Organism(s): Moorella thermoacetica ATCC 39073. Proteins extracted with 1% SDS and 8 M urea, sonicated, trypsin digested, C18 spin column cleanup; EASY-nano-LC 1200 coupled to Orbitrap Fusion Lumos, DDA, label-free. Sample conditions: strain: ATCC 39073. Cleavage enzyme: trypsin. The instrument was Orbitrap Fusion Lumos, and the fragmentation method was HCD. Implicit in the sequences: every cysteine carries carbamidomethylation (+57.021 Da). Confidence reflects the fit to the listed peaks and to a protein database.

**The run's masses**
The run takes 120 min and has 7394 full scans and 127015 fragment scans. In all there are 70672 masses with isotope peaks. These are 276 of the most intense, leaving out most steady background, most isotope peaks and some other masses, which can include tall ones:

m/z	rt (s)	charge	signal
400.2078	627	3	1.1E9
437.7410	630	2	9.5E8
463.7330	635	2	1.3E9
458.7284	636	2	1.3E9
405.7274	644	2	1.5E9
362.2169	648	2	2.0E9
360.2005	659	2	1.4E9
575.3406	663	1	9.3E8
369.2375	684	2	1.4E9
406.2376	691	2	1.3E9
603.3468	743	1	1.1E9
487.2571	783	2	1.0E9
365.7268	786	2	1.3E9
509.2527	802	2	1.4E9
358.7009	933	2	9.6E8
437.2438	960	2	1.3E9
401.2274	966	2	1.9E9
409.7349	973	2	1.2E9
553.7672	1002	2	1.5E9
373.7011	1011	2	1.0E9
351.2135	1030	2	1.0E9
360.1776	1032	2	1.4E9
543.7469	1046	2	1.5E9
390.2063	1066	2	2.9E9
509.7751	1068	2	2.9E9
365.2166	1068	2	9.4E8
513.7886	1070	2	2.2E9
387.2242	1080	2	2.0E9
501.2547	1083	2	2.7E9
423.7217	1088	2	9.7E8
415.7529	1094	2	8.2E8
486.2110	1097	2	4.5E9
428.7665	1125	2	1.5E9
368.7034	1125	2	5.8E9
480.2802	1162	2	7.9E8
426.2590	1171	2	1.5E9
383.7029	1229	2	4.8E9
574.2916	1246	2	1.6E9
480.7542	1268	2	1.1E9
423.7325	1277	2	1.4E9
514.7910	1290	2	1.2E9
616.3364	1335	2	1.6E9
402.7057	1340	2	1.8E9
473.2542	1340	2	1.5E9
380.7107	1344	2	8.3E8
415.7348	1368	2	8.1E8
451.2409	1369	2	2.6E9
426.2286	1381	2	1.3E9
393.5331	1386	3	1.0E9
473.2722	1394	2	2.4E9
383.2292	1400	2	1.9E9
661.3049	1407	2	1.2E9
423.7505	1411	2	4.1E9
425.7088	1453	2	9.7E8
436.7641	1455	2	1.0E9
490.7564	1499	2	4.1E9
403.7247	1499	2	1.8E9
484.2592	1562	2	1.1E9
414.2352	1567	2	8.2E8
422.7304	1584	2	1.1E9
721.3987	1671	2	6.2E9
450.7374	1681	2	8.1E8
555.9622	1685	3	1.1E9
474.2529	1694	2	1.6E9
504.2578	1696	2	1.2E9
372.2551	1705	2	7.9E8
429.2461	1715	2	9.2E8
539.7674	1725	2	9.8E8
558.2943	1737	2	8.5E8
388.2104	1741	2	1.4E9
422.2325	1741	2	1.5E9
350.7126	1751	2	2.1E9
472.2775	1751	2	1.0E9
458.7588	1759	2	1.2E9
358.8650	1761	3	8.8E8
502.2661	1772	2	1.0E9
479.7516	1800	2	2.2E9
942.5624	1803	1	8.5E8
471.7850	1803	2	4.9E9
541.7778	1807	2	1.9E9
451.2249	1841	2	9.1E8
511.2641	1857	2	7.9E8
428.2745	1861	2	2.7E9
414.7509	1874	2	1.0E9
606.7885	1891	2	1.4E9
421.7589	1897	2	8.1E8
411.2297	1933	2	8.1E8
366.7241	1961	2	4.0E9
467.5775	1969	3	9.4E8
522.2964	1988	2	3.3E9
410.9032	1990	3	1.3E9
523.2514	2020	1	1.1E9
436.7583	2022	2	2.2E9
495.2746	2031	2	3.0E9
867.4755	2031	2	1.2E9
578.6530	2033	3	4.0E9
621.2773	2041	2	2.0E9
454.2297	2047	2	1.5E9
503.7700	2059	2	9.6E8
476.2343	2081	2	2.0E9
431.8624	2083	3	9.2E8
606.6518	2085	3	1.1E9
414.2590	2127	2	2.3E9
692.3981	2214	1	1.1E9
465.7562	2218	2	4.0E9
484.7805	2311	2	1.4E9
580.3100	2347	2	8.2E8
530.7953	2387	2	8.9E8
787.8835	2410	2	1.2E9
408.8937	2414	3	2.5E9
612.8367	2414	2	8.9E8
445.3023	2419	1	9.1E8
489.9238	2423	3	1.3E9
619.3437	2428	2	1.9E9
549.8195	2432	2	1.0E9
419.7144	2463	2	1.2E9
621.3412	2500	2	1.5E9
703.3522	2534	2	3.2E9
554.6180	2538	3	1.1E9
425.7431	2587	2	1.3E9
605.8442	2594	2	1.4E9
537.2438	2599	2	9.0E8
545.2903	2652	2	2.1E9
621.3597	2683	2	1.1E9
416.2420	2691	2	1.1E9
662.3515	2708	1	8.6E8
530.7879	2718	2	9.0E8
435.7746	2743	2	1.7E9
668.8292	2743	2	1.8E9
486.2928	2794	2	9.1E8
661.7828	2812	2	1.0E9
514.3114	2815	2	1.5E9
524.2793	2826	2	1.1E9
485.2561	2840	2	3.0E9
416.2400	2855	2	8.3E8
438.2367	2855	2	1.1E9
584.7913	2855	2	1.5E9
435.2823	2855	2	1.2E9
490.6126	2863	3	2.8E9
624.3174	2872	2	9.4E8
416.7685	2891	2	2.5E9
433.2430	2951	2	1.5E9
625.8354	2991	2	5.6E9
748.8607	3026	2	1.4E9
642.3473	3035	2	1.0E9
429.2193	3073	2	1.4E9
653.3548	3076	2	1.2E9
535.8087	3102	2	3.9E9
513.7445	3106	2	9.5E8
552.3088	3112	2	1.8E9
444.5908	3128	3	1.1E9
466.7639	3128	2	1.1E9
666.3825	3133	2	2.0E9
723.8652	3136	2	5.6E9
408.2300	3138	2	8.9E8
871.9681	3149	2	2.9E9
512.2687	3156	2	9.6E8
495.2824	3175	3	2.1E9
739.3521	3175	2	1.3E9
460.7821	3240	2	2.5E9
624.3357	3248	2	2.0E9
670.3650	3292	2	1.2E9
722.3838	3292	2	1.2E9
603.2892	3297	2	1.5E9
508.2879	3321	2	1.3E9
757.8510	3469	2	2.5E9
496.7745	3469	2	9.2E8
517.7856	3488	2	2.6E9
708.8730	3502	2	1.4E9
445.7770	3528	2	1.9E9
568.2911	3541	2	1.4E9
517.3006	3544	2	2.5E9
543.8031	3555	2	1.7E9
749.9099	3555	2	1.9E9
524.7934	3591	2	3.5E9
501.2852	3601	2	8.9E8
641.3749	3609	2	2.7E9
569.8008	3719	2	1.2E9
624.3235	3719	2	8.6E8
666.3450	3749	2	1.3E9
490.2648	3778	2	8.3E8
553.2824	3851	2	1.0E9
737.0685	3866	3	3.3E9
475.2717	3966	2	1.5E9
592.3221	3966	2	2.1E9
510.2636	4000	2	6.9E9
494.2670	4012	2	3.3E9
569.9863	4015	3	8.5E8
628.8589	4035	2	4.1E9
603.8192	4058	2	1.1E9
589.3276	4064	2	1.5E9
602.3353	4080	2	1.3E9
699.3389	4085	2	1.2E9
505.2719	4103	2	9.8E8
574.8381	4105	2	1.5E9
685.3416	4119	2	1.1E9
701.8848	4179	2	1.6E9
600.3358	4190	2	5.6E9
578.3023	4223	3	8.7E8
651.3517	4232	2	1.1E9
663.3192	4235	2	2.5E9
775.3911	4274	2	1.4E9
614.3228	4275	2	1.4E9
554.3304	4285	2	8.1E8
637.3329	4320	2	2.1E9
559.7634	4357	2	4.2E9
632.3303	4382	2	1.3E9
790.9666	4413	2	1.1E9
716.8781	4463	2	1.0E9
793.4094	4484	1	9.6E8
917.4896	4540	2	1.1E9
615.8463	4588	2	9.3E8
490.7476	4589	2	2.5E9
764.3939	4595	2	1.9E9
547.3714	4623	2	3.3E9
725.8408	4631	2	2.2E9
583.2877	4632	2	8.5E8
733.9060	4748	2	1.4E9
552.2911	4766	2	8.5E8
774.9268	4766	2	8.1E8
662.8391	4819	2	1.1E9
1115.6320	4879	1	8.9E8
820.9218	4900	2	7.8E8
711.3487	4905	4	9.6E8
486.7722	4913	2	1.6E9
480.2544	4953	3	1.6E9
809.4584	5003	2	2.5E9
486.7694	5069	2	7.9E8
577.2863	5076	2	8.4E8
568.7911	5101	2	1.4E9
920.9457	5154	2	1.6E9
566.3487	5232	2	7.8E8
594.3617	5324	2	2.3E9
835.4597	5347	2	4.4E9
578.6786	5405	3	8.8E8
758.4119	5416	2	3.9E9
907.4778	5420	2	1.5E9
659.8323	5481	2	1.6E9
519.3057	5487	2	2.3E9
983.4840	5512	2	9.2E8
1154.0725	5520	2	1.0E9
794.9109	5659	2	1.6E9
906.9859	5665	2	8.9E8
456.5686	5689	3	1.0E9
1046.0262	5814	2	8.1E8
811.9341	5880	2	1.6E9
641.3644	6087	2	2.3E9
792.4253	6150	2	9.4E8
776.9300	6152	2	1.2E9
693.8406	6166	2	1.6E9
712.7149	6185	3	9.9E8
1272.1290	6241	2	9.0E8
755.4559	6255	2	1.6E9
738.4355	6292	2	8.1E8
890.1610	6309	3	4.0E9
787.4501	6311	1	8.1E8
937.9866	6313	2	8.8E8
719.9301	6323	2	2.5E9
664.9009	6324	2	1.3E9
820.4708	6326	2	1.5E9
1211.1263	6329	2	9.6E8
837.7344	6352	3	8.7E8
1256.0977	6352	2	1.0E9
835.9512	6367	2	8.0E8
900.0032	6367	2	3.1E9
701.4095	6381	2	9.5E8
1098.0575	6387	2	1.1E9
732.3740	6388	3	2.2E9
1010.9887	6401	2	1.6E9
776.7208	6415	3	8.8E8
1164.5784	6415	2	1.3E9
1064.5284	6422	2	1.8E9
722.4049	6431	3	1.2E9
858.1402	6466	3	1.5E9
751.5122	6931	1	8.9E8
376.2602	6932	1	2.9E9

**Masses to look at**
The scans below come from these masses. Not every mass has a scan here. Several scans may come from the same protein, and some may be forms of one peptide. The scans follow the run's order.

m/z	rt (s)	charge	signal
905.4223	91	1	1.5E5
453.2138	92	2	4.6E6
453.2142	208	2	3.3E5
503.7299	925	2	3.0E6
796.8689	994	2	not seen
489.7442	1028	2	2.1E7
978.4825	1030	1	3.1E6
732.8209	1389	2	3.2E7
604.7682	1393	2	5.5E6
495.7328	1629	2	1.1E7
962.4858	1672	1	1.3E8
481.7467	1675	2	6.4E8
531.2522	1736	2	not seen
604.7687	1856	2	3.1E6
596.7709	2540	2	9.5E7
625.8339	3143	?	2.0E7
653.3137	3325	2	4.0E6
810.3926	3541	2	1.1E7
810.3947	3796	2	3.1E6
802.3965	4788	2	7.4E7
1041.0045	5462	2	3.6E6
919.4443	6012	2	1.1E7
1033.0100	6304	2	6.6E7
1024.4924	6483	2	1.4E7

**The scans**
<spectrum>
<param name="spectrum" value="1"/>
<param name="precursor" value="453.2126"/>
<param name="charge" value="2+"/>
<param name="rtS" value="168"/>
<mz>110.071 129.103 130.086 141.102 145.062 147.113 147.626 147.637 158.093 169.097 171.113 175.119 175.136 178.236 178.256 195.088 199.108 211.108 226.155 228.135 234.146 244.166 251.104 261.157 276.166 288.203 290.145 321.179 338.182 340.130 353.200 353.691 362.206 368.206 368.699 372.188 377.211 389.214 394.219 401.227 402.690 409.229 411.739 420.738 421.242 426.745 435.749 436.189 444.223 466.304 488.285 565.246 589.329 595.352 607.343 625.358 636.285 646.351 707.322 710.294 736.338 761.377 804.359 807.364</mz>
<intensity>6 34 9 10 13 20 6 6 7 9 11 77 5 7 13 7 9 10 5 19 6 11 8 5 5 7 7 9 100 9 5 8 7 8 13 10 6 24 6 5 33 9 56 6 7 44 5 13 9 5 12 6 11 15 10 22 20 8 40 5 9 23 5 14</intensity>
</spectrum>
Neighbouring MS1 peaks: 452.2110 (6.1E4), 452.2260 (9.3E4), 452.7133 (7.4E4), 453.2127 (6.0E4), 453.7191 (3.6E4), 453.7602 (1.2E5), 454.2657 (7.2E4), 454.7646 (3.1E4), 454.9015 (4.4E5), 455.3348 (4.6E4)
Potential peptides:
- TPAAEDSSK	near certain
Protein: AraC family transcriptional regulator (Moth_1537, Q2RI93)
What each peak is:
| m/z | ion |
|---|---|
| 129.10 | y(1)-H2O |
| 130.09 | y(1)-NH3 |
| 147.11 | y(1) |
| 171.11 | a(2) |
| 199.11 | b(2) |
| 234.15 | y(2) |
| 321.18 | y(3) |
| 402.69 | y(8)++ |
| 565.25 | y(5) |
| 636.29 | y(6) |
| 707.32 | y(7) |

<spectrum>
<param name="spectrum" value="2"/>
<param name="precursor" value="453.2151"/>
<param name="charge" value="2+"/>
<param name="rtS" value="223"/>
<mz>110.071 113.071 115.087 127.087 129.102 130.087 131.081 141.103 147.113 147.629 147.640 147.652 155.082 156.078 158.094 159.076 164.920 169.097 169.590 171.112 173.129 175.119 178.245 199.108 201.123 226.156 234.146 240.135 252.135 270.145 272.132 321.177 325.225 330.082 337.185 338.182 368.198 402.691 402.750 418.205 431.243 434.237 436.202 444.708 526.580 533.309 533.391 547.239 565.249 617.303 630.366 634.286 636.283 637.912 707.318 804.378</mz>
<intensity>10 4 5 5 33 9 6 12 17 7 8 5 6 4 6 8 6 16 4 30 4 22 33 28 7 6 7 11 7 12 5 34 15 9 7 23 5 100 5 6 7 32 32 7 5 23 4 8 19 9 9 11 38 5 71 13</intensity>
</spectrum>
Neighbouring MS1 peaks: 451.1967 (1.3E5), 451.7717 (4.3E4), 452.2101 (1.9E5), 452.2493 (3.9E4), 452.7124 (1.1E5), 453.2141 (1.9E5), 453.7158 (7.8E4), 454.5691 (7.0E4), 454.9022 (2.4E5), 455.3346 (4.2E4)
Same precursor as scan 1. The peaks in common include that scan's b(2), y(1), y(2), y(3), y(5), y(6), y(7) and y(8)++.
Potential peptides:
- TPAAEDSSK	near certain
Protein: AraC family transcriptional regulator (Moth_1537, Q2RI93)
What each peak is:
| m/z | ion |
|---|---|
| 129.10 | y(1)-H2O |
| 130.09 | y(1)-NH3 |
| 141.10 | int PA-CO |
| 147.11 | y(1) |
| 169.10 | int PA |
| 171.11 | a(2) |
| 199.11 | b(2) |
| 234.15 | y(2) |
| 240.14 | int PAA |
| 252.14 | b(3)-H2O |
| 270.15 | b(3) |
| 321.18 | y(3) |
| 402.69 | y(8)++ |
| 436.20 | y(4) |
| 547.24 | y(5)-H2O |
| 565.25 | y(5) |
| 636.28 | y(6) |
| 707.32 | y(7) |
| 804.38 | y(8) |

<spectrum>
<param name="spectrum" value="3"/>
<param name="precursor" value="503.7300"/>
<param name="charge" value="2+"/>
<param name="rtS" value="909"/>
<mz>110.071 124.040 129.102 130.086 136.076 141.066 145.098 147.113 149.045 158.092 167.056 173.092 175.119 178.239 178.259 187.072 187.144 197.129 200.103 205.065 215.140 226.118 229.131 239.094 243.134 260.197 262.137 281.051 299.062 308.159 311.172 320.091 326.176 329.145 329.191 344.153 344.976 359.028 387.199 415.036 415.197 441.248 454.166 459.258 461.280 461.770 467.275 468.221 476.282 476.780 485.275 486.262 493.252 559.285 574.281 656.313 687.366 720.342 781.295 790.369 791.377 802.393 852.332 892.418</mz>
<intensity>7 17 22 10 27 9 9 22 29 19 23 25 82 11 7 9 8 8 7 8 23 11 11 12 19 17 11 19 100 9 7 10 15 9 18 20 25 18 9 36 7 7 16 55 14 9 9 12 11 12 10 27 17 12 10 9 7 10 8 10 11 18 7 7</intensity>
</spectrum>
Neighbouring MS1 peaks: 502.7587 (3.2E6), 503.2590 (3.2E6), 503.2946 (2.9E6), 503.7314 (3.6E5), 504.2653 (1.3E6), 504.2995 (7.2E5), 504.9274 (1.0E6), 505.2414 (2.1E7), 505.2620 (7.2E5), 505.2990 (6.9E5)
Potential peptides:
- GM(+15.99)DLDPQSK	very likely
Protein: AraC family transcriptional regulator (Moth_1537, Q2RI93)
What each peak is:
| m/z | ion |
|---|---|
| 129.10 | y(1)-H2O |
| 130.09 | y(1)-NH3 |
| 141.07 | b(2)-CH4SO |
| 147.11 | y(1) |
| 205.07 | b(2) |
| 320.09 | b(3) |
| 441.25 | y(4)-H2O |
| 459.26 | y(4) |
| 574.28 | y(5) |
| 687.37 | y(6) |
| 802.39 | y(7) |

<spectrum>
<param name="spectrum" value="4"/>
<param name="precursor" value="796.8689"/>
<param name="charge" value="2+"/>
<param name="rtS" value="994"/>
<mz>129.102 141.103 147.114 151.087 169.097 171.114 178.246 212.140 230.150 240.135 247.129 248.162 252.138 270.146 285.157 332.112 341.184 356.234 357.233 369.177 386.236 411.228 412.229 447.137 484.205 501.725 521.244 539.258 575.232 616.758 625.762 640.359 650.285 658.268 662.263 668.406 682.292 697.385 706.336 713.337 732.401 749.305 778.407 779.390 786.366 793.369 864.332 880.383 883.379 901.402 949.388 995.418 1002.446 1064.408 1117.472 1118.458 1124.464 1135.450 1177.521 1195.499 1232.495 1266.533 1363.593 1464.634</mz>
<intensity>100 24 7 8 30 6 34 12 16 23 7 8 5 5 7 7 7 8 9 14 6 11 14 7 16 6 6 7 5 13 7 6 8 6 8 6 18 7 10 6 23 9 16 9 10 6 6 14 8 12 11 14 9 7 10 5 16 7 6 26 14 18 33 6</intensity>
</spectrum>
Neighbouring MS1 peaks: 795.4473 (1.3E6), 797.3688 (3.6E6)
Potential peptides:
- KTPAAEDSSKDTDDI	near certain
Protein: AraC family transcriptional regulator (Moth_1537, Q2RI93)
What each peak is:
| m/z | ion |
|---|---|
| 212.14 | b(2)-H2O |
| 230.15 | b(2) |
| 240.14 | int PAA |
| 247.13 | y(2) |
| 270.15 | int TPA |
| 332.11 | int EDS |
| 341.18 | int TPAA |
| 369.18 | int PAAE |
| 447.14 | int DTDD |
| 484.21 | int PAAED |
| 682.29 | y(13)++ |
| 706.34 | y(6) |
| 713.34 | b(7) |
| 793.37 | y(7) |
| 880.38 | y(8) |
| 995.42 | y(9) |
| 1124.46 | y(10) |
| 1195.50 | y(11) |
| 1266.53 | y(12) |
| 1363.59 | y(13) |
| 1464.63 | y(14) |

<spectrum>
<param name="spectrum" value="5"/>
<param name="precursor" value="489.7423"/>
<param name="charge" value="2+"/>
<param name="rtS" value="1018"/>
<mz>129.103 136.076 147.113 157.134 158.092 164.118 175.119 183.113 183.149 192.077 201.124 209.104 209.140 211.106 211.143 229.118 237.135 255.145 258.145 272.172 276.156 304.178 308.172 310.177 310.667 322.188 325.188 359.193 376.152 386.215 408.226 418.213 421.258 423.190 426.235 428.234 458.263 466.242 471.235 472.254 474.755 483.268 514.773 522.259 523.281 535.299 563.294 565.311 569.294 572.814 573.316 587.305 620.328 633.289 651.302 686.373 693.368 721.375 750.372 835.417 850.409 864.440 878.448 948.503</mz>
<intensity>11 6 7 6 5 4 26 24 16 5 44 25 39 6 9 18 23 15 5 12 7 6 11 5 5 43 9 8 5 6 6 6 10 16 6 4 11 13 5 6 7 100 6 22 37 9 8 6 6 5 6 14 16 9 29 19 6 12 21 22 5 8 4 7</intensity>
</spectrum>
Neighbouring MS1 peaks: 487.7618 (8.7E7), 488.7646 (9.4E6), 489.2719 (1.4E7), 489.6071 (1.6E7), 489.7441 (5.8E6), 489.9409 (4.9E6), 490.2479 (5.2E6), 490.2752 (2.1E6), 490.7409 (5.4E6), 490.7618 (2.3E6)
Potential peptides:
- EVVEVM(+15.99)EK	very likely
Protein: AraC family transcriptional regulator (Moth_1537, Q2RI93)
What each peak is:
| m/z | ion |
|---|---|
| 129.10 | y(1)-H2O |
| 147.11 | y(1) |
| 201.12 | a(2) |
| 211.11 | b(2)-H2O |
| 229.12 | b(2) |
| 258.15 | y(2)-H2O |
| 276.16 | y(2) |
| 310.18 | b(3)-H2O |
| 359.19 | y(3)-CH4SO |
| 376.15 | int EVM(+15.99) |
| 423.19 | y(3) |
| 458.26 | y(4)-CH4SO |
| 522.26 | y(4) |
| 587.31 | y(5)-CH4SO |
| 633.29 | y(5)-H2O |
| 651.30 | y(5) |
| 686.37 | y(6)-CH4SO |
| 750.37 | y(6) |

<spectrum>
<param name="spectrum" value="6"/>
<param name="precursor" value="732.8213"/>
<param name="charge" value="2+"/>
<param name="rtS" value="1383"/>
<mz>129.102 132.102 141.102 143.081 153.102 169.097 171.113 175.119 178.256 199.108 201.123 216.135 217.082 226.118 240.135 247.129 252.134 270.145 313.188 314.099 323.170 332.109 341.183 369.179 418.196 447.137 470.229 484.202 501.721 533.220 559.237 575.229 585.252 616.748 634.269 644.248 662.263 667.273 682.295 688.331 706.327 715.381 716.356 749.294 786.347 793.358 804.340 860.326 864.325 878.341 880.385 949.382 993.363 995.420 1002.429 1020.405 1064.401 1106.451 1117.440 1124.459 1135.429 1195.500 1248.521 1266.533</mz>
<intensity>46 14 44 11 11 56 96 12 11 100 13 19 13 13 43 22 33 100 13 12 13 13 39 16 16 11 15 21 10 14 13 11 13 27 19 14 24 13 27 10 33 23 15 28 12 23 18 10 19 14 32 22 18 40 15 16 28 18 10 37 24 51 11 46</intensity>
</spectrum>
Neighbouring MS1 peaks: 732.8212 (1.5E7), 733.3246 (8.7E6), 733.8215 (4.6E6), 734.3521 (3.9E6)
Relative to scan 4, the neutral mass is about 128.10 Da lighter. Shared peaks include that scan's y(6), y(7), y(8), y(9), y(10), y(11), y(12) and y(13)++. Shifted by that mass: that scan's b(7) to 585.25 (b(6) here).
Potential peptides:
- TPAAEDSSKDTDDI	near certain
Protein: AraC family transcriptional regulator (Moth_1537, Q2RI93)
What each peak is:
| m/z | ion |
|---|---|
| 132.10 | y(1) |
| 141.10 | int PA-CO |
| 143.08 | int AA |
| 169.10 | int PA |
| 171.11 | a(2) |
| 199.11 | b(2) |
| 216.14 | int SK |
| 217.08 | int DT |
| 240.14 | int PAA |
| 247.13 | y(2) |
| 252.13 | b(3)-H2O |
| 270.15 | b(3) |
| 313.19 | a(4) |
| 314.10 | int EDS-H2O |
| 323.17 | b(4)-H2O |
| 332.11 | int EDS |
| 341.18 | b(4) |
| 369.18 | int PAAE |
| 418.20 | int DSSK |
| 447.14 | int DTDD |
| 470.23 | b(5) |
| 484.20 | int PAAED |
| 501.72 | b(10)++ |
| 585.25 | b(6) |
| 667.27 | b(13)++ |
| 682.30 | y(13)++ |
| 706.33 | y(6) |
| 793.36 | y(7) |
| 880.39 | y(8) |
| 995.42 | y(9) |
| 1002.43 | b(10) |
| 1106.45 | y(10)-H2O |
| 1124.46 | y(10) |
| 1195.50 | y(11) |
| 1248.52 | y(12)-H2O |
| 1266.53 | y(12) |

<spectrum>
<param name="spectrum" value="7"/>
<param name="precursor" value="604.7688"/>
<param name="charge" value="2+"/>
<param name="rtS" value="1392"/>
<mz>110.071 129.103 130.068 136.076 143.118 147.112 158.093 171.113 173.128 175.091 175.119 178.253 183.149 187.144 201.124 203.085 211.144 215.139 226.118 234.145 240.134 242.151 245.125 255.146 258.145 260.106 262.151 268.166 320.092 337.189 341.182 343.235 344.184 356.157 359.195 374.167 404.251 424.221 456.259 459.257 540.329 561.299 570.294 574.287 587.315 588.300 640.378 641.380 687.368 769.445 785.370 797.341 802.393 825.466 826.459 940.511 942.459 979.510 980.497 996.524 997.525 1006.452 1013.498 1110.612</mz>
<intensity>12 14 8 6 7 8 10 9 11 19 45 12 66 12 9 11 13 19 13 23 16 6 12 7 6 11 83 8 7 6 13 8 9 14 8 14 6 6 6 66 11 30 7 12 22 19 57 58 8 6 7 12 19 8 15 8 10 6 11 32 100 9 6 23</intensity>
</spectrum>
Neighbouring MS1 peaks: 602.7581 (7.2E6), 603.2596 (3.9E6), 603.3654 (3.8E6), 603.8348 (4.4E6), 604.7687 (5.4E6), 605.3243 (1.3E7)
Relative to scan 3, this peptide measures about 202.08 Da heavier. The peaks in common include that scan's y(1), y(4), y(5), y(6) and y(7).
Potential peptides:
- MAGM(+15.99)DLDPQSK	near certain
Protein: AraC family transcriptional regulator (Moth_1537, Q2RI93)
What each peak is:
| m/z | ion |
|---|---|
| 129.10 | y(1)-H2O |
| 147.11 | y(1) |
| 175.09 | a(2) |
| 203.09 | b(2) |
| 234.15 | y(2) |
| 260.11 | b(3) |
| 344.18 | y(6)++ |
| 459.26 | y(4) |
| 574.29 | y(5) |
| 687.37 | y(6) |
| 785.37 | y(7)-NH3 |
| 802.39 | y(7) |
| 942.46 | y(9)-CH4SO |
| 1006.45 | y(9) |
| 1013.50 | y(10)-CH4SO |

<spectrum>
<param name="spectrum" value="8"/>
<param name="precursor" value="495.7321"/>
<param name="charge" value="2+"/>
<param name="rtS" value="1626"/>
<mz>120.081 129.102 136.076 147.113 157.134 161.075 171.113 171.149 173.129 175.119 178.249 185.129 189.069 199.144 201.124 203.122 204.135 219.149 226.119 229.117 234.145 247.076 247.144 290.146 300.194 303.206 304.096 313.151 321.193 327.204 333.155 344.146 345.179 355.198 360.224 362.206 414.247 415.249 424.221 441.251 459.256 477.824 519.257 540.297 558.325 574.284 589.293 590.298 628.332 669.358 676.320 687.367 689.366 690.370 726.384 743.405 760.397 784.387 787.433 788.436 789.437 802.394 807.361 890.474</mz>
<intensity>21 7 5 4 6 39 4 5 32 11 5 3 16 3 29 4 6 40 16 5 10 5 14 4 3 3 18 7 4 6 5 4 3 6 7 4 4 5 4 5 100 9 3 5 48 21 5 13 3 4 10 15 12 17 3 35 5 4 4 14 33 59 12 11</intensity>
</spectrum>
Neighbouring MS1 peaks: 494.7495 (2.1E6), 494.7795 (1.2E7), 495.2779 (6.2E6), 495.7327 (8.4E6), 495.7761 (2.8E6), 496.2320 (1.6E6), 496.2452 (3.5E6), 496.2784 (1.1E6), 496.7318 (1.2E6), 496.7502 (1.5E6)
Against scan 3, the neutral mass is about 16.00 Da lighter. Shared peaks include that scan's y(1), y(4), y(5), y(6) and y(7). Shifted by that mass: scan 3's b(2) to 189.07, b(3) to 304.10.
Potential peptides:
- GMDLDPQSK	near certain
Protein: AraC family transcriptional regulator (Moth_1537, Q2RI93)
What each peak is:
| m/z | ion |
|---|---|
| 129.10 | y(1)-H2O |
| 147.11 | y(1) |
| 161.08 | a(2) |
| 189.07 | b(2) |
| 234.15 | y(2) |
| 304.10 | b(3) |
| 313.15 | int PQS |
| 344.15 | int DLD |
| 345.18 | y(3)-NH3 |
| 362.21 | y(3) |
| 459.26 | y(4) |
| 574.28 | y(5) |
| 669.36 | y(6)-H2O |
| 687.37 | y(6) |
| 784.39 | y(7)-H2O |
| 802.39 | y(7) |

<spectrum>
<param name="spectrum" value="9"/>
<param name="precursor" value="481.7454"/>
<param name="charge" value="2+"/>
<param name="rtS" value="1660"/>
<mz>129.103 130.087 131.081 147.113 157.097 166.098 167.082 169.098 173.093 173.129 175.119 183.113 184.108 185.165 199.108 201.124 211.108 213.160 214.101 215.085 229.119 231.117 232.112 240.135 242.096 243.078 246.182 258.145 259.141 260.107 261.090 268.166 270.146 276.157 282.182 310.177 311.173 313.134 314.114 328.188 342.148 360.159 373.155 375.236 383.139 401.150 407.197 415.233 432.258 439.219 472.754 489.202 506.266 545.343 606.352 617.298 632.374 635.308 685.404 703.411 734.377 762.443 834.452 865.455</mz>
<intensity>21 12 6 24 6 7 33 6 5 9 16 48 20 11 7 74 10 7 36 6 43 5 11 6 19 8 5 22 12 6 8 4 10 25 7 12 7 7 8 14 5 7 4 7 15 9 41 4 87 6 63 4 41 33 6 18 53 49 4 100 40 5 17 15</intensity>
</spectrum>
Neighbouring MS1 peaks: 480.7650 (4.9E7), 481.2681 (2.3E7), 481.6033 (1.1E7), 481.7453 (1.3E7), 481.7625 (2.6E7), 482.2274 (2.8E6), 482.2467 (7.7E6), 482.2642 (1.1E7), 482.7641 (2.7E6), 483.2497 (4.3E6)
Relative to scan 5, the neutral mass is about 15.99 Da lighter. The peaks in common include that scan's b(2), y(1) and y(2). Moved by the same mass: that scan's y(3) to 407.20, y(4) to 506.27, y(5) to 635.31, y(6) to 734.38.
Potential peptides:
- EVVEVMEK	near certain
Protein: AraC family transcriptional regulator (Moth_1537, Q2RI93)
What each peak is:
| m/z | ion |
|---|---|
| 129.10 | y(1)-H2O |
| 130.09 | y(1)-NH3 |
| 147.11 | y(1) |
| 201.12 | a(2) |
| 211.11 | b(2)-H2O |
| 229.12 | b(2) |
| 258.15 | y(2)-H2O |
| 276.16 | y(2) |
| 310.18 | b(3)-H2O |
| 328.19 | b(3) |
| 342.15 | int EVM-H2O |
| 360.16 | int EVM |
| 407.20 | y(3) |
| 439.22 | b(4)-H2O |
| 489.20 | int EVME |
| 506.27 | y(4) |
| 617.30 | y(5)-H2O |
| 635.31 | y(5) |
| 734.38 | y(6) |

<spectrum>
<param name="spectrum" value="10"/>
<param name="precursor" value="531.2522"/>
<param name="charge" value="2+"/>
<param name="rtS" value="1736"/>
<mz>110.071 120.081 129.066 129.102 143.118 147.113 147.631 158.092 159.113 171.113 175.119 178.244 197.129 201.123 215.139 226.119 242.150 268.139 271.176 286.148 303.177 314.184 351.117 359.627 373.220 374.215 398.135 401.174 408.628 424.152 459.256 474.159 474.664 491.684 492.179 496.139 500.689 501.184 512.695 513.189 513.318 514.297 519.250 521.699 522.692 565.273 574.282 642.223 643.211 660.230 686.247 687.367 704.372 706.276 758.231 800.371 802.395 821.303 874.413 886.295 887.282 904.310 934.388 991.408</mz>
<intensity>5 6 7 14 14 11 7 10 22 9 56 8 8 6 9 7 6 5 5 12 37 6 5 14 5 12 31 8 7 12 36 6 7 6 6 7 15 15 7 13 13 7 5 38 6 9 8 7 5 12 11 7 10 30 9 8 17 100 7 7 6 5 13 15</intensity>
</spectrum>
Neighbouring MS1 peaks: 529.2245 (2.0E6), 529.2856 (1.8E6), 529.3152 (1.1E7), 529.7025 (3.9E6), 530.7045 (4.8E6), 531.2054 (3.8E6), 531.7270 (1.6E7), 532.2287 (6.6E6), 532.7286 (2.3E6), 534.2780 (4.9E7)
Compared with scan 8, this peptide measures about 71.04 Da heavier. Recurring here: that scan's y(1), y(4), y(5), y(6) and y(7).
Potential peptides:
- AGMDLDPQSK	very likely
Protein: AraC family transcriptional regulator (Moth_1537, Q2RI93)
What each peak is:
| m/z | ion |
|---|---|
| 129.07 | b(2) |
| 129.10 | y(1)-H2O |
| 147.11 | y(1) |
| 459.26 | y(4) |
| 574.28 | y(5) |
| 687.37 | y(6) |
| 802.40 | y(7) |

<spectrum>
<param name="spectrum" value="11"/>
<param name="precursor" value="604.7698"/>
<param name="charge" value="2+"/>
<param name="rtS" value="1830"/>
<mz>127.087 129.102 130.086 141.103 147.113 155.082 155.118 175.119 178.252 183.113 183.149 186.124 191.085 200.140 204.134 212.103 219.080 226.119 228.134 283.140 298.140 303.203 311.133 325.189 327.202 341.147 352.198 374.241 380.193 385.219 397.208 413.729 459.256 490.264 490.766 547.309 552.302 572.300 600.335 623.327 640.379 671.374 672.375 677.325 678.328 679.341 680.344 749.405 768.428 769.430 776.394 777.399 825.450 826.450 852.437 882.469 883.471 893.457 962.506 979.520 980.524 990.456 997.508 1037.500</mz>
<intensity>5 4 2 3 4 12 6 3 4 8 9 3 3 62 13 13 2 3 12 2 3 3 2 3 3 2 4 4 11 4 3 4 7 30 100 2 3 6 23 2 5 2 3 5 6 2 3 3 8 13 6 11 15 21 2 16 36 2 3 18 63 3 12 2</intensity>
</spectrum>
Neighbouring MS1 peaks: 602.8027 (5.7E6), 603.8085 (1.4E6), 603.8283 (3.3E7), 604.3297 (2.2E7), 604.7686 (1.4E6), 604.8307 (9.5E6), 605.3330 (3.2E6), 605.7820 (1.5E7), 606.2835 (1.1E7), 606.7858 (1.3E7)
Potential peptides: unidentified

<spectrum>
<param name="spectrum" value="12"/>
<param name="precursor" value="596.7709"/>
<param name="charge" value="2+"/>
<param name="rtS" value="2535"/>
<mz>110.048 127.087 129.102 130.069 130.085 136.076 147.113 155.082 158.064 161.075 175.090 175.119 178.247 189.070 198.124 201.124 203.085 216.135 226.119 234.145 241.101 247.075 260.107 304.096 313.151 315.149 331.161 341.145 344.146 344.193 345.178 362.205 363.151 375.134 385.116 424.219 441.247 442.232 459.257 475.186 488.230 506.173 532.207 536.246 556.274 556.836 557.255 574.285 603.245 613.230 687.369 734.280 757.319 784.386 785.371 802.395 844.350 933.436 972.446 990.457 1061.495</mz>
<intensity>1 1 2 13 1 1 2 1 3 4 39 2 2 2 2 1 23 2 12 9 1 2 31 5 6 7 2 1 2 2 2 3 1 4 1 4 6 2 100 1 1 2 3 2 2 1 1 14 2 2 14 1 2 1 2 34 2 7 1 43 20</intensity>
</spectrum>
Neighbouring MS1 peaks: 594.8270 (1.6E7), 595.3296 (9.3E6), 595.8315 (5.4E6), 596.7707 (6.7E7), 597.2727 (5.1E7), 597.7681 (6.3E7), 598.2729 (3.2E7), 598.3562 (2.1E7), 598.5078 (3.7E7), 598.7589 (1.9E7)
Compared with scan 7, this peptide measures about 16.00 Da lighter. The peaks in common include that scan's b(2), b(3), y(1), y(2), y(4), y(5), y(6) and y(7). Shifted by that mass: scan 7's y(9) to 990.46.
Potential peptides:
- MAGMDLDPQSK	near certain
Protein: AraC family transcriptional regulator (Moth_1537, Q2RI93)
What each peak is:
| m/z | ion |
|---|---|
| 129.10 | y(1)-H2O |
| 130.09 | y(1)-NH3 |
| 147.11 | y(1) |
| 161.08 | int GM-CO |
| 175.09 | a(2) |
| 189.07 | int GM |
| 198.12 | int PQ-CO |
| 203.09 | b(2) |
| 216.14 | y(2)-H2O |
| 226.12 | int PQ |
| 234.15 | y(2) |
| 247.08 | int MD |
| 260.11 | b(3) |
| 304.10 | int GMD |
| 313.15 | int PQS |
| 341.15 | int DPQ |
| 344.15 | int DLD |
| 344.19 | y(3)-H2O |
| 345.18 | y(3)-NH3 |
| 362.21 | y(3) |
| 375.13 | int AGMD |
| 441.25 | y(4)-H2O |
| 442.23 | y(4)-NH3 |
| 459.26 | y(4) |
| 475.19 | int MDLD |
| 506.17 | b(5) |
| 556.27 | y(5)-H2O |
| 557.26 | y(5)-NH3 |
| 574.29 | y(5) |
| 687.37 | y(6) |
| 734.28 | b(7) |
| 784.39 | y(7)-H2O |
| 785.37 | y(7)-NH3 |
| 802.40 | y(7) |
| 933.44 | y(8) |
| 972.45 | y(9)-H2O |
| 990.46 | y(9) |
| 1061.50 | y(10) |

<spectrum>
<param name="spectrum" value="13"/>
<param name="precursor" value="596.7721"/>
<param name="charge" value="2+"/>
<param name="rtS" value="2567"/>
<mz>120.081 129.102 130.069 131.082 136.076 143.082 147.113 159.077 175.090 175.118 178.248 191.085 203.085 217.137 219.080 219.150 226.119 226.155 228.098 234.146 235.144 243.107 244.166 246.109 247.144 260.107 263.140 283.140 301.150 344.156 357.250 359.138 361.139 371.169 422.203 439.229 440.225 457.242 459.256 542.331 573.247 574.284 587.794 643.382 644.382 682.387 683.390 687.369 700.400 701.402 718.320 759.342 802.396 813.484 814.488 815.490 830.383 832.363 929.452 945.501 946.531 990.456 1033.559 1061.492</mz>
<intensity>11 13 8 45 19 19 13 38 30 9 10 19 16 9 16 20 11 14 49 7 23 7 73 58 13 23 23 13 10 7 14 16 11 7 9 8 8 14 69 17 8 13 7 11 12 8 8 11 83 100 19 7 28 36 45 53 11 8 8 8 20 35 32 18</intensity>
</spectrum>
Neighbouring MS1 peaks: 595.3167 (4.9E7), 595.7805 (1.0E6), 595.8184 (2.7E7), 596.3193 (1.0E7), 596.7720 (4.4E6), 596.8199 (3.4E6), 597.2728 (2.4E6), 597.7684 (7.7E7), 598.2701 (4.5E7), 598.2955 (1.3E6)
The same precursor as scan 12. Recurring here: that scan's y(1), y(2), y(4), y(5), y(6), y(7), y(9) and y(10).
Potential peptides:
- MAGMDLDPQSK	near certain
Protein: AraC family transcriptional regulator (Moth_1537, Q2RI93)
What each peak is:
| m/z | ion |
|---|---|
| 129.10 | y(1)-H2O |
| 147.11 | y(1) |
| 175.09 | a(2) |
| 203.09 | b(2) |
| 234.15 | y(2) |
| 260.11 | b(3) |
| 459.26 | y(4) |
| 574.28 | y(5) |
| 687.37 | y(6) |
| 802.40 | y(7) |
| 990.46 | y(9) |
| 1061.49 | y(10) |

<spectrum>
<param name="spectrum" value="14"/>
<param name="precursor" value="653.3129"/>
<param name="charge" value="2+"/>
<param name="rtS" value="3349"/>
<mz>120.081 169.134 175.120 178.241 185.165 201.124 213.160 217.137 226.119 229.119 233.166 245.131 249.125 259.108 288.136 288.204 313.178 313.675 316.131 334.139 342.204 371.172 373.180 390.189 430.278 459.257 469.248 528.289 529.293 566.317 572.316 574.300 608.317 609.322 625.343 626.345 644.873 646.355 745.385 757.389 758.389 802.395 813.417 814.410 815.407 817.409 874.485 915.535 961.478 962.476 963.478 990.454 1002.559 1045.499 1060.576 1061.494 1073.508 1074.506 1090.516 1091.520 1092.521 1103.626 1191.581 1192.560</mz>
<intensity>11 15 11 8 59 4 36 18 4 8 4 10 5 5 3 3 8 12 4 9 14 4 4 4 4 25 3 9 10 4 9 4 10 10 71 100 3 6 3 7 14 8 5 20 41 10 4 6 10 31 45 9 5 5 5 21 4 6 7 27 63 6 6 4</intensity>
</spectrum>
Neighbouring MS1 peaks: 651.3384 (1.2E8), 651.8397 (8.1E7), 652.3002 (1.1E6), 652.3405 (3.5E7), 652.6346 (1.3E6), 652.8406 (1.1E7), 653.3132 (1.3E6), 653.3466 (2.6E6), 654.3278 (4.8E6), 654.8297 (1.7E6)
Compared with scan 13, the neutral mass is about 113.08 Da heavier. Shared peaks include that scan's y(4), y(7), y(9) and y(10).
Potential peptides:
- LMAGMDLDPQSK	toss-up
Protein: AraC family transcriptional regulator (Moth_1537, Q2RI93), if the peptide is right
What each peak is:
| m/z | ion |
|---|---|
| 217.14 | a(2) |
| 245.13 | b(2) |
| 459.26 | y(4) |
| 802.40 | y(7) |
| 990.45 | y(9) |
| 1061.49 | y(10) |

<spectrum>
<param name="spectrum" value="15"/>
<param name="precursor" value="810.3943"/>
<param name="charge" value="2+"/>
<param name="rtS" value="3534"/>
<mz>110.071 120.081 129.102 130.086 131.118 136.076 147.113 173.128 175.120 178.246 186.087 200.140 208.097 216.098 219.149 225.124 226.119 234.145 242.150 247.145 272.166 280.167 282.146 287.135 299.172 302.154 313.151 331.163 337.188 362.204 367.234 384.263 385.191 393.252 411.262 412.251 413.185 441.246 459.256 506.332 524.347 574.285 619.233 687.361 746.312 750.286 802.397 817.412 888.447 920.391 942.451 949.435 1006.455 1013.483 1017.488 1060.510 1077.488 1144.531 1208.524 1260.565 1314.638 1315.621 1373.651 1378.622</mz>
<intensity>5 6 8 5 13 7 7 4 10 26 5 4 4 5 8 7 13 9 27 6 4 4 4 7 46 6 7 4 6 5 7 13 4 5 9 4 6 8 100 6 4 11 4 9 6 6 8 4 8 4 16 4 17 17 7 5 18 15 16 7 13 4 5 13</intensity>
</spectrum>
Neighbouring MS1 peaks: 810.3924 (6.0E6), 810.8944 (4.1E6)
Against scan 7, the neutral mass is about 411.25 Da heavier. Shared peaks include that scan's y(1), y(2), y(4), y(5), y(6), y(7) and y(9).
Potential peptides:
- LQGLMAGM(+15.99)DLDPQSK	near certain
Protein: AraC family transcriptional regulator (Moth_1537, Q2RI93)
What each peak is:
| m/z | ion |
|---|---|
| 129.10 | y(1)-H2O |
| 130.09 | y(1)-NH3 |
| 147.11 | y(1) |
| 186.09 | int QG |
| 216.10 | int QS |
| 225.12 | b(2)-NH3 |
| 226.12 | int PQ |
| 234.15 | y(2) |
| 242.15 | b(2) |
| 282.15 | b(3)-NH3 |
| 299.17 | b(3) |
| 302.15 | int GLM |
| 313.15 | int PQS |
| 362.20 | y(3) |
| 384.26 | a(4) |
| 412.25 | b(4) |
| 441.25 | y(4)-H2O |
| 459.26 | y(4) |
| 574.29 | y(5) |
| 687.36 | y(6) |
| 802.40 | y(7) |
| 942.45 | y(9)-CH4SO |
| 949.44 | y(8) |
| 1006.46 | y(9) |
| 1013.48 | y(10)-CH4SO |
| 1077.49 | y(10) |
| 1144.53 | y(11)-CH4SO |
| 1208.52 | y(11) |
| 1314.64 | y(13)-CH4SO |
| 1378.62 | y(13) |

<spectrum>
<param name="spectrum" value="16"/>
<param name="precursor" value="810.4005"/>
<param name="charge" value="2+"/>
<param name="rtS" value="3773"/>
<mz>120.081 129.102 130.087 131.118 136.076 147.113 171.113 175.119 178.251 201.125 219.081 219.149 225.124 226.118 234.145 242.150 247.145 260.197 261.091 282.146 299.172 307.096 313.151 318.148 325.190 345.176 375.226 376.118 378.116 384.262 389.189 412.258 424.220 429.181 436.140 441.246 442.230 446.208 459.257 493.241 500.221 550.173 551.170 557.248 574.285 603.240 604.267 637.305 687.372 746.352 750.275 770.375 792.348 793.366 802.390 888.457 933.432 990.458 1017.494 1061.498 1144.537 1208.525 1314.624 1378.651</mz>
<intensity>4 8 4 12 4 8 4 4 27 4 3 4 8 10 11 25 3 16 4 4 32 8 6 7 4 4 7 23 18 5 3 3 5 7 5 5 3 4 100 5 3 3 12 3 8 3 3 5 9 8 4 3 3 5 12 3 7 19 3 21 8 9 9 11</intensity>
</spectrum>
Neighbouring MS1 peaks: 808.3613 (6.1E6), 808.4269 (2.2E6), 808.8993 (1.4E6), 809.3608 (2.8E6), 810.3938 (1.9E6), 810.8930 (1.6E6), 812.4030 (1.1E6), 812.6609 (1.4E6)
The same precursor as scan 15, but 4 min later. A modification may sit on another residue here, which would move the fragments between the two sites. The peaks in common include that scan's y(1), y(2), y(4), y(5), y(6), y(7), y(11) and y(13).
Potential peptides:
- LQGLM(+15.99)AGMDLDPQSK	very likely
Protein: AraC family transcriptional regulator (Moth_1537, Q2RI93)
What each peak is:
| m/z | ion |
|---|---|
| 129.10 | y(1)-H2O |
| 130.09 | y(1)-NH3 |
| 147.11 | y(1) |
| 171.11 | int GL |
| 219.08 | int M(+15.99)A |
| 225.12 | b(2)-NH3 |
| 226.12 | int PQ |
| 234.15 | y(2) |
| 242.15 | b(2) |
| 282.15 | b(3)-NH3 |
| 299.17 | b(3) |
| 313.15 | int PQS |
| 318.15 | int GLM(+15.99) |
| 345.18 | y(3)-NH3 |
| 384.26 | a(4) |
| 389.19 | int GLM(+15.99)A |
| 412.26 | b(4) |
| 441.25 | y(4)-H2O |
| 442.23 | y(4)-NH3 |
| 446.21 | int QGLM(+15.99) |
| 459.26 | y(4) |
| 557.25 | y(5)-NH3 |
| 574.29 | y(5) |
| 687.37 | y(6) |
| 802.39 | y(7) |
| 933.43 | b(9) |
| 990.46 | y(9) |
| 1061.50 | y(10) |
| 1144.54 | y(11)-CH4SO |
| 1208.53 | y(11) |
| 1378.65 | y(13) |

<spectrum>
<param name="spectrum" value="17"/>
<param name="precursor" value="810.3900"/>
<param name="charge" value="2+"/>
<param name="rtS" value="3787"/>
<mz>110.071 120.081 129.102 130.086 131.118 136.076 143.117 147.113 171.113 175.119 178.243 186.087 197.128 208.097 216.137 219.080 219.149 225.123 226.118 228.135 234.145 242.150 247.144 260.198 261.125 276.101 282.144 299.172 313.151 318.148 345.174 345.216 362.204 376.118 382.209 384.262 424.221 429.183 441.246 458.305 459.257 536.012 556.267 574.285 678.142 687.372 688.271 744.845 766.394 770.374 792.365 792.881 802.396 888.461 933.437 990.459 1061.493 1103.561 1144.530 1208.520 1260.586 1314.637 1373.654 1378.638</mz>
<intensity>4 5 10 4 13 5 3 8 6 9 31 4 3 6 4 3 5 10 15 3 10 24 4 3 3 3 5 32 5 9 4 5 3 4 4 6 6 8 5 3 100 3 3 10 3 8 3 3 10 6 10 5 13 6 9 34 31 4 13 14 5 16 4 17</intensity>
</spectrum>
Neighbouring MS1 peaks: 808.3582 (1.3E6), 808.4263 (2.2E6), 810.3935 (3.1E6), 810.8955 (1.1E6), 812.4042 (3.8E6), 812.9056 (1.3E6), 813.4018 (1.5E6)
Same precursor as scan 15, but 4 min later. A modification may sit on another residue here, which would move the fragments between the two sites. The peaks in common include scan 15's y(2), y(3), y(4), y(5), y(6), y(7), y(11) and y(13).
Potential peptides:
- LQGLM(+15.99)AGMDLDPQSK	near certain
Protein: AraC family transcriptional regulator (Moth_1537, Q2RI93)
What each peak is:
| m/z | ion |
|---|---|
| 129.10 | y(1)-H2O |
| 130.09 | y(1)-NH3 |
| 143.12 | int GL-CO |
| 147.11 | y(1) |
| 171.11 | int GL |
| 186.09 | int QG |
| 216.14 | y(2)-H2O |
| 219.08 | int M(+15.99)A |
| 225.12 | b(2)-NH3 |
| 226.12 | int PQ |
| 234.15 | y(2) |
| 242.15 | b(2) |
| 276.10 | int M(+15.99)AG |
| 282.14 | b(3)-NH3 |
| 299.17 | b(3) |
| 313.15 | int PQS |
| 318.15 | int GLM(+15.99) |
| 345.17 | y(3)-NH3 |
| 362.20 | y(3) |
| 441.25 | y(4)-H2O |
| 459.26 | y(4) |
| 574.29 | y(5) |
| 687.37 | y(6) |
| 744.85 | y(14)-H2O++ |
| 802.40 | y(7) |
| 933.44 | y(8) |
| 990.46 | y(9) |
| 1061.49 | y(10) |
| 1144.53 | y(11)-CH4SO |
| 1208.52 | y(11) |
| 1314.64 | y(13)-CH4SO |
| 1378.64 | y(13) |

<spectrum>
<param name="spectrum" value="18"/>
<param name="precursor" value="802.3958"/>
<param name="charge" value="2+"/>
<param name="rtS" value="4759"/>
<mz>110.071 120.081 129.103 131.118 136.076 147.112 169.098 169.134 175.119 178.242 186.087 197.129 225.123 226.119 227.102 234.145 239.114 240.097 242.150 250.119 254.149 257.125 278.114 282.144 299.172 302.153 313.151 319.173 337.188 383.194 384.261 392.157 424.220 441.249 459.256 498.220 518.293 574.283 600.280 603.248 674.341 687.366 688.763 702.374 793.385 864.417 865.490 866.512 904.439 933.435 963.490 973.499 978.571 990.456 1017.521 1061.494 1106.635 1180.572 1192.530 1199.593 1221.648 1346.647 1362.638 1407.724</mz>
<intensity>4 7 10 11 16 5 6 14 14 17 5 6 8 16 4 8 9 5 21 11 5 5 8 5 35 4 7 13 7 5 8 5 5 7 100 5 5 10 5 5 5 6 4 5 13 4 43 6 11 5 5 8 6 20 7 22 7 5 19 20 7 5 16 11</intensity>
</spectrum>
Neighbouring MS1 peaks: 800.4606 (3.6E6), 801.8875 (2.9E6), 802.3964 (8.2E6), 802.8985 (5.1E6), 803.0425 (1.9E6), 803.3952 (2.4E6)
Against scan 17, the neutral mass is about 15.99 Da lighter. The peaks in common include scan 17's y(1), y(2), y(4), y(5), y(6), y(8), y(9) and y(10). Shifted by that mass: that scan's y(11) to 1192.53, y(13) to 1362.64.
Potential peptides:
- LQGLMAGMDLDPQSK	near certain
Protein: AraC family transcriptional regulator (Moth_1537, Q2RI93)
What each peak is:
| m/z | ion |
|---|---|
| 129.10 | y(1)-H2O |
| 147.11 | y(1) |
| 186.09 | int QG |
| 225.12 | b(2)-NH3 |
| 226.12 | int PQ |
| 234.15 | y(2) |
| 242.15 | b(2) |
| 282.14 | b(3)-NH3 |
| 299.17 | b(3) |
| 302.15 | int GLM |
| 313.15 | int PQS |
| 441.25 | y(4)-H2O |
| 459.26 | y(4) |
| 574.28 | y(5) |
| 687.37 | y(6) |
| 793.39 | precursor-H2O++ |
| 933.44 | y(8) |
| 990.46 | y(9) |
| 1061.49 | y(10) |
| 1192.53 | y(11) |
| 1362.64 | y(13) |

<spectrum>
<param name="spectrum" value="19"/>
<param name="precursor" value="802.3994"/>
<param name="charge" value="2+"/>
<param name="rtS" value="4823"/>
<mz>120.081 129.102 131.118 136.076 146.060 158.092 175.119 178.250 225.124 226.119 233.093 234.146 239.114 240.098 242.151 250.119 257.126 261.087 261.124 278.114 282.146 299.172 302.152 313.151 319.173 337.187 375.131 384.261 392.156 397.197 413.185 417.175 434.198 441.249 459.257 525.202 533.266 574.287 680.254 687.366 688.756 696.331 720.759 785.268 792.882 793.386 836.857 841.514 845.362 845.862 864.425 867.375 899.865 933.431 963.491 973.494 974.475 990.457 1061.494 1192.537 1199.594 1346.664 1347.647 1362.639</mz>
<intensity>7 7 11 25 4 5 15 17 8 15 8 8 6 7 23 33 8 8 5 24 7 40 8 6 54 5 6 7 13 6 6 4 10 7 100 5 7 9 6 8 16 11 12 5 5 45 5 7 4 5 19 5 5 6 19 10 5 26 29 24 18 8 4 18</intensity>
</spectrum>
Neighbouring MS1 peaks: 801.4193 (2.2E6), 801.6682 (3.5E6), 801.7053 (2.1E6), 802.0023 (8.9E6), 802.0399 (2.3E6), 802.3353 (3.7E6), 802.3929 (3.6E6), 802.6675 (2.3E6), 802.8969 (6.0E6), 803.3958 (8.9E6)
Same precursor as scan 18. The peaks in common include scan 18's y(4), y(5), y(6), y(8), y(9), y(10), y(11) and y(13).
Potential peptides:
- LQGLMAGMDLDPQSK	near certain
Protein: AraC family transcriptional regulator (Moth_1537, Q2RI93)
What each peak is:
| m/z | ion |
|---|---|
| 129.10 | y(1)-H2O |
| 225.12 | b(2)-NH3 |
| 226.12 | int PQ |
| 234.15 | y(2) |
| 242.15 | b(2) |
| 282.15 | b(3)-NH3 |
| 299.17 | b(3) |
| 302.15 | int GLM |
| 313.15 | int PQS |
| 375.13 | int AGMD |
| 441.25 | y(4)-H2O |
| 459.26 | y(4) |
| 574.29 | y(5) |
| 687.37 | y(6) |
| 793.39 | precursor-H2O++ |
| 933.43 | y(8) |
| 990.46 | y(9) |
| 1061.49 | y(10) |
| 1192.54 | y(11) |
| 1362.64 | y(13) |

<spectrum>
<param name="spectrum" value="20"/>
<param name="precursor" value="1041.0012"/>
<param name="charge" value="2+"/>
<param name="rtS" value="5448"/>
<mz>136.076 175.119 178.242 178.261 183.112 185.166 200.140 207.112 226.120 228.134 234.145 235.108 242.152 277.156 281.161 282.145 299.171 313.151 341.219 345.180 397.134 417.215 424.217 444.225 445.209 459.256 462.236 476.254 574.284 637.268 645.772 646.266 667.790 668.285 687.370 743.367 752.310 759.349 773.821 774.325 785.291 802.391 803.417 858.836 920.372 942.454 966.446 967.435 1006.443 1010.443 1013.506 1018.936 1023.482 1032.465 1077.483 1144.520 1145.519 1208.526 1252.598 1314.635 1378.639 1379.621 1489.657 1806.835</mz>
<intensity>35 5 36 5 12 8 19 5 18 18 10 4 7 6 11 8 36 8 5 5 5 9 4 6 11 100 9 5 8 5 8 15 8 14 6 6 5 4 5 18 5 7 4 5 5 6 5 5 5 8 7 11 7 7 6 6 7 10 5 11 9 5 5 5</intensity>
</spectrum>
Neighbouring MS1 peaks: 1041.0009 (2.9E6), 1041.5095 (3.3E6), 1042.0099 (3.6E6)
Against scan 16, this peptide measures about 461.20 Da heavier. Recurring here: that scan's y(2), y(4), y(5), y(6), y(7), y(11) and y(13).
Potential peptides:
- QVAYLQGLMAGM(+15.99)DLDPQSK	very likely
Protein: AraC family transcriptional regulator (Moth_1537, Q2RI93)
What each peak is:
| m/z | ion |
|---|---|
| 136.08 | immonium Y |
| 200.14 | a(2) |
| 207.11 | int AY-CO |
| 226.12 | int PQ |
| 228.13 | b(2) |
| 234.15 | y(2) |
| 235.11 | int AY |
| 242.15 | int LQ |
| 277.16 | int YL |
| 281.16 | b(3)-H2O |
| 282.15 | b(3)-NH3 |
| 299.17 | b(3) |
| 313.15 | int PQS |
| 345.18 | y(3)-NH3 |
| 444.23 | b(4)-H2O |
| 445.21 | b(4)-NH3 |
| 459.26 | y(4) |
| 462.24 | b(4) |
| 574.28 | y(5) |
| 687.37 | y(6) |
| 743.37 | b(7)-NH3 |
| 802.39 | y(7) |
| 942.45 | y(9)-CH4SO |
| 1006.44 | y(9) |
| 1077.48 | y(10) |
| 1208.53 | y(11) |
| 1314.64 | y(13)-CH4SO |
| 1378.64 | y(13) |
| 1489.66 | y(14)-NH3 |

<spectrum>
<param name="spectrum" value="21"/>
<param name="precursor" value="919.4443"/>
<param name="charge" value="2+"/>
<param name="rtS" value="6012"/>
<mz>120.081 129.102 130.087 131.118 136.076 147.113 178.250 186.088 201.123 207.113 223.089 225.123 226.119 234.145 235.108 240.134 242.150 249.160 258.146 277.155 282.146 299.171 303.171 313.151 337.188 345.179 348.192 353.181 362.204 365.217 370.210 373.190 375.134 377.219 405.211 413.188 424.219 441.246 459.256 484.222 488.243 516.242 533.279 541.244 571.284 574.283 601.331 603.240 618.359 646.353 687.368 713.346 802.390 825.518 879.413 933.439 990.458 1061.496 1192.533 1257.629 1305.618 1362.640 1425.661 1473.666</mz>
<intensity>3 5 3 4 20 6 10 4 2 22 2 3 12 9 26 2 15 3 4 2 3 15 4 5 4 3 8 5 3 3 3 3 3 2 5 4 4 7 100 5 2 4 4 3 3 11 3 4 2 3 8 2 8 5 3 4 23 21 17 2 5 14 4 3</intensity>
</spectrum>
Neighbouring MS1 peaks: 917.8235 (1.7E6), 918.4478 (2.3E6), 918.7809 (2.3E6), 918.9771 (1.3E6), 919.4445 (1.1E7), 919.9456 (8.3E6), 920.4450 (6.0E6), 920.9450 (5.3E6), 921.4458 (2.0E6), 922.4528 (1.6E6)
Against scan 19, this peptide measures about 234.09 Da heavier. Recurring here: that scan's y(4), y(5), y(6), y(8), y(9), y(10), y(11) and y(13).
Potential peptides:
- AYLQGLMAGMDLDPQSK	near certain
Protein: AraC family transcriptional regulator (Moth_1537, Q2RI93)
What each peak is:
| m/z | ion |
|---|---|
| 129.10 | y(1)-H2O |
| 130.09 | y(1)-NH3 |
| 136.08 | immonium Y |
| 147.11 | y(1) |
| 186.09 | int QG |
| 207.11 | a(2) |
| 226.12 | int PQ |
| 234.15 | y(2) |
| 235.11 | b(2) |
| 242.15 | int LQ |
| 249.16 | int YL-CO |
| 277.16 | int YL |
| 299.17 | int LQG |
| 313.15 | int PQS |
| 345.18 | y(3)-NH3 |
| 348.19 | b(3) |
| 362.20 | y(3) |
| 373.19 | int GLMA |
| 375.13 | int AGMD |
| 405.21 | int YLQ |
| 441.25 | y(4)-H2O |
| 459.26 | y(4) |
| 516.24 | b(5)-NH3 |
| 574.28 | y(5) |
| 618.36 | a(6) |
| 646.35 | b(6) |
| 687.37 | y(6) |
| 802.39 | y(7) |
| 933.44 | y(8) |
| 990.46 | y(9) |
| 1061.50 | y(10) |
| 1192.53 | y(11) |
| 1305.62 | y(12) |
| 1362.64 | y(13) |
| 1473.67 | y(14)-NH3 |

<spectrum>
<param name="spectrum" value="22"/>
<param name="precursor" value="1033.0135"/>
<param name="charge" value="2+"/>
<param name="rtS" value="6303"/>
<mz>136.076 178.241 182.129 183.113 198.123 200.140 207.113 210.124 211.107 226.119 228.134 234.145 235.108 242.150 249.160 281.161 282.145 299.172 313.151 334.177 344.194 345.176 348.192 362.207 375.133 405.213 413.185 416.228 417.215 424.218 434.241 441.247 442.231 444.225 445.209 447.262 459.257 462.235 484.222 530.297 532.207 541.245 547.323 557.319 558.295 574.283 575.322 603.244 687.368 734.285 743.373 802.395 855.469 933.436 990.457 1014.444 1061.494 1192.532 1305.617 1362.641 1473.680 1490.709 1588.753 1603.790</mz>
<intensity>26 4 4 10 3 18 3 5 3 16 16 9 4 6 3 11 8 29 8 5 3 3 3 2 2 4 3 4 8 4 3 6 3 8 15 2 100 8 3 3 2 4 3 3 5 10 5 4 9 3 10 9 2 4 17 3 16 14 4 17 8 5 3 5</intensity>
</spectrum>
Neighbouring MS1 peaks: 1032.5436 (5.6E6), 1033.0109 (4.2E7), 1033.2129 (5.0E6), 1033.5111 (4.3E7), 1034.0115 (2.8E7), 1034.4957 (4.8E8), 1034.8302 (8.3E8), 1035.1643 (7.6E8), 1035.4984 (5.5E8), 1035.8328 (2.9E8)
Against scan 20, the neutral mass is about 15.98 Da lighter. The peaks in common include scan 20's b(2), b(3), b(4), y(2), y(4), y(5), y(6) and y(7). Moved by the same mass: scan 20's y(9) to 990.46, y(10) to 1061.49, y(11) to 1192.53, y(13) to 1362.64.
Potential peptides:
- QVAYLQGLMAGMDLDPQSK	near certain
Protein: AraC family transcriptional regulator (Moth_1537, Q2RI93)
What each peak is:
| m/z | ion |
|---|---|
| 136.08 | immonium Y |
| 198.12 | int PQ-CO |
| 200.14 | a(2) |
| 207.11 | int AY-CO |
| 210.12 | b(2)-H2O |
| 211.11 | b(2)-NH3 |
| 226.12 | int PQ |
| 228.13 | b(2) |
| 234.15 | y(2) |
| 235.11 | int AY |
| 242.15 | int LQ |
| 281.16 | b(3)-H2O |
| 282.15 | b(3)-NH3 |
| 299.17 | b(3) |
| 313.15 | int PQS |
| 334.18 | int VAY |
| 344.19 | y(3)-H2O |
| 345.18 | y(3)-NH3 |
| 348.19 | int AYL |
| 362.21 | y(3) |
| 375.13 | int AGMD |
| 405.21 | int YLQ |
| 434.24 | a(4) |
| 441.25 | y(4)-H2O |
| 442.23 | y(4)-NH3 |
| 444.23 | b(4)-H2O |
| 445.21 | b(4)-NH3 |
| 447.26 | int VAYL |
| 459.26 | y(4) |
| 462.24 | b(4) |
| 547.32 | a(5) |
| 558.30 | b(5)-NH3 |
| 574.28 | y(5) |
| 575.32 | b(5) |
| 687.37 | y(6) |
| 743.37 | b(7)-NH3 |
| 802.40 | y(7) |
| 855.47 | b(8)-H2O |
| 933.44 | y(8) |
| 990.46 | y(9) |
| 1061.49 | y(10) |
| 1192.53 | y(11) |
| 1305.62 | y(12) |
| 1362.64 | y(13) |
| 1473.68 | y(14)-NH3 |
| 1490.71 | y(14) |
| 1588.75 | b(15)-H2O |
| 1603.79 | y(15) |

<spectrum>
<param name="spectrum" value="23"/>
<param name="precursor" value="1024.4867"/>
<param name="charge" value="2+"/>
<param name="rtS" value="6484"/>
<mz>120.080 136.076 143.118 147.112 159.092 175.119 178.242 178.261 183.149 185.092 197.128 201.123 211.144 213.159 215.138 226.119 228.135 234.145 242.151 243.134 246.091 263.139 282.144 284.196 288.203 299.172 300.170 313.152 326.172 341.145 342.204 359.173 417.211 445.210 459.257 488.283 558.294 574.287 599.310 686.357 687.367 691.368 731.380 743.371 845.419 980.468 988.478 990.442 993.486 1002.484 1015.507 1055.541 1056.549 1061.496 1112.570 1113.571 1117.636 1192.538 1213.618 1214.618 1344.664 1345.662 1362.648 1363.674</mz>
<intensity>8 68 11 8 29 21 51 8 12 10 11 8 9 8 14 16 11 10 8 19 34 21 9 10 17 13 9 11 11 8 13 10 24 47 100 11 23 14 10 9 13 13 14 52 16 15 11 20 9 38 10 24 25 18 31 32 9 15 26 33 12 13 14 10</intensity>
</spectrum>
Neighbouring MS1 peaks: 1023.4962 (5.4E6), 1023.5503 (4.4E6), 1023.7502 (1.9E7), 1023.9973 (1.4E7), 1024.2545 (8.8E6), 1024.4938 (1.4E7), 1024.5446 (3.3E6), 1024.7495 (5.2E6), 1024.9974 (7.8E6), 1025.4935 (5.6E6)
Against scan 22, the neutral mass is about 17.05 Da lighter. The peaks in common include scan 22's y(2), y(4), y(5), y(6), y(9), y(10), y(11) and y(13).
Potential peptides:
- (-17.03)-QVAYLQGLMAGMDLDPQSK	very likely
Protein: AraC family transcriptional regulator (Moth_1537, Q2RI93)
What each peak is:
| m/z | ion |
|---|---|
| 136.08 | immonium Y |
| 147.11 | y(1) |
| 234.15 | y(2) |
| 282.14 | b(3) |
| 299.17 | int LQG |
| 313.15 | int PQS |
| 326.17 | int LDP |
| 341.15 | int DPQ |
| 417.21 | a(4) |
| 445.21 | b(4) |
| 459.26 | y(4) |
| 558.29 | b(5) |
| 574.29 | y(5) |
| 686.36 | b(6) |
| 687.37 | y(6) |
| 743.37 | b(7) |
| 990.44 | y(9) |
| 1015.51 | precursor-H2O++ |
| 1061.50 | y(10) |
| 1192.54 | y(11) |
| 1362.65 | y(13) |

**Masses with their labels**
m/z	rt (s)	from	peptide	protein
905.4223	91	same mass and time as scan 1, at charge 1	TPAAEDSSK	AraC family transcriptional regulator (Q2RI93)
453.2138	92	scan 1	TPAAEDSSK	AraC family transcriptional regulator (Q2RI93)
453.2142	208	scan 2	TPAAEDSSK	AraC family transcriptional regulator (Q2RI93)
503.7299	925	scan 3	GM(+15.99)DLDPQSK	AraC family transcriptional regulator (Q2RI93)
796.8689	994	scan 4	KTPAAEDSSKDTDDI	AraC family transcriptional regulator (Q2RI93)
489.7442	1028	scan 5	EVVEVM(+15.99)EK	AraC family transcriptional regulator (Q2RI93)
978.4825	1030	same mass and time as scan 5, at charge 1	EVVEVM(+15.99)EK	AraC family transcriptional regulator (Q2RI93)
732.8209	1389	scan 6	TPAAEDSSKDTDDI	AraC family transcriptional regulator (Q2RI93)
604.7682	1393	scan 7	MAGM(+15.99)DLDPQSK	AraC family transcriptional regulator (Q2RI93)
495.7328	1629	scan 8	GMDLDPQSK	AraC family transcriptional regulator (Q2RI93)
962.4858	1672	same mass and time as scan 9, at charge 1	EVVEVMEK	AraC family transcriptional regulator (Q2RI93)
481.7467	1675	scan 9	EVVEVMEK	AraC family transcriptional regulator (Q2RI93)
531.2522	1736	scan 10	AGMDLDPQSK	AraC family transcriptional regulator (Q2RI93)
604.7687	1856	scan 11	not assigned	-
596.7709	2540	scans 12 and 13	MAGMDLDPQSK	AraC family transcriptional regulator (Q2RI93)
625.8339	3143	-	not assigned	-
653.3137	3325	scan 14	LMAGMDLDPQSK (uncertain)	AraC family transcriptional regulator (Q2RI93), if the peptide is right
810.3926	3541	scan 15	LQGLMAGM(+15.99)DLDPQSK	AraC family transcriptional regulator (Q2RI93)
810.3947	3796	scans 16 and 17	LQGLM(+15.99)AGMDLDPQSK	AraC family transcriptional regulator (Q2RI93)
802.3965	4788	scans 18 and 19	LQGLMAGMDLDPQSK	AraC family transcriptional regulator (Q2RI93)
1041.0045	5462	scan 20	QVAYLQGLMAGM(+15.99)DLDPQSK	AraC family transcriptional regulator (Q2RI93)
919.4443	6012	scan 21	AYLQGLMAGMDLDPQSK	AraC family transcriptional regulator (Q2RI93)
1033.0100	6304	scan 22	QVAYLQGLMAGMDLDPQSK	AraC family transcriptional regulator (Q2RI93)
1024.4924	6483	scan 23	(-17.03)-QVAYLQGLMAGMDLDPQSK	AraC family transcriptional regulator (Q2RI93)

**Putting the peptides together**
- Scans 1, 2, 3, 4, 5, 6, 7, 8, 9, 10, 12, 13, 15, 16, 17, 18, 19, 20, 21, 22 and 23: 10 peptides of AraC family transcriptional regulator (Moth_1537, Q2RI93). These scans cover residues 7-25, 32-39 and 156-170 of its 170 residues. Scan 14 may belong here too.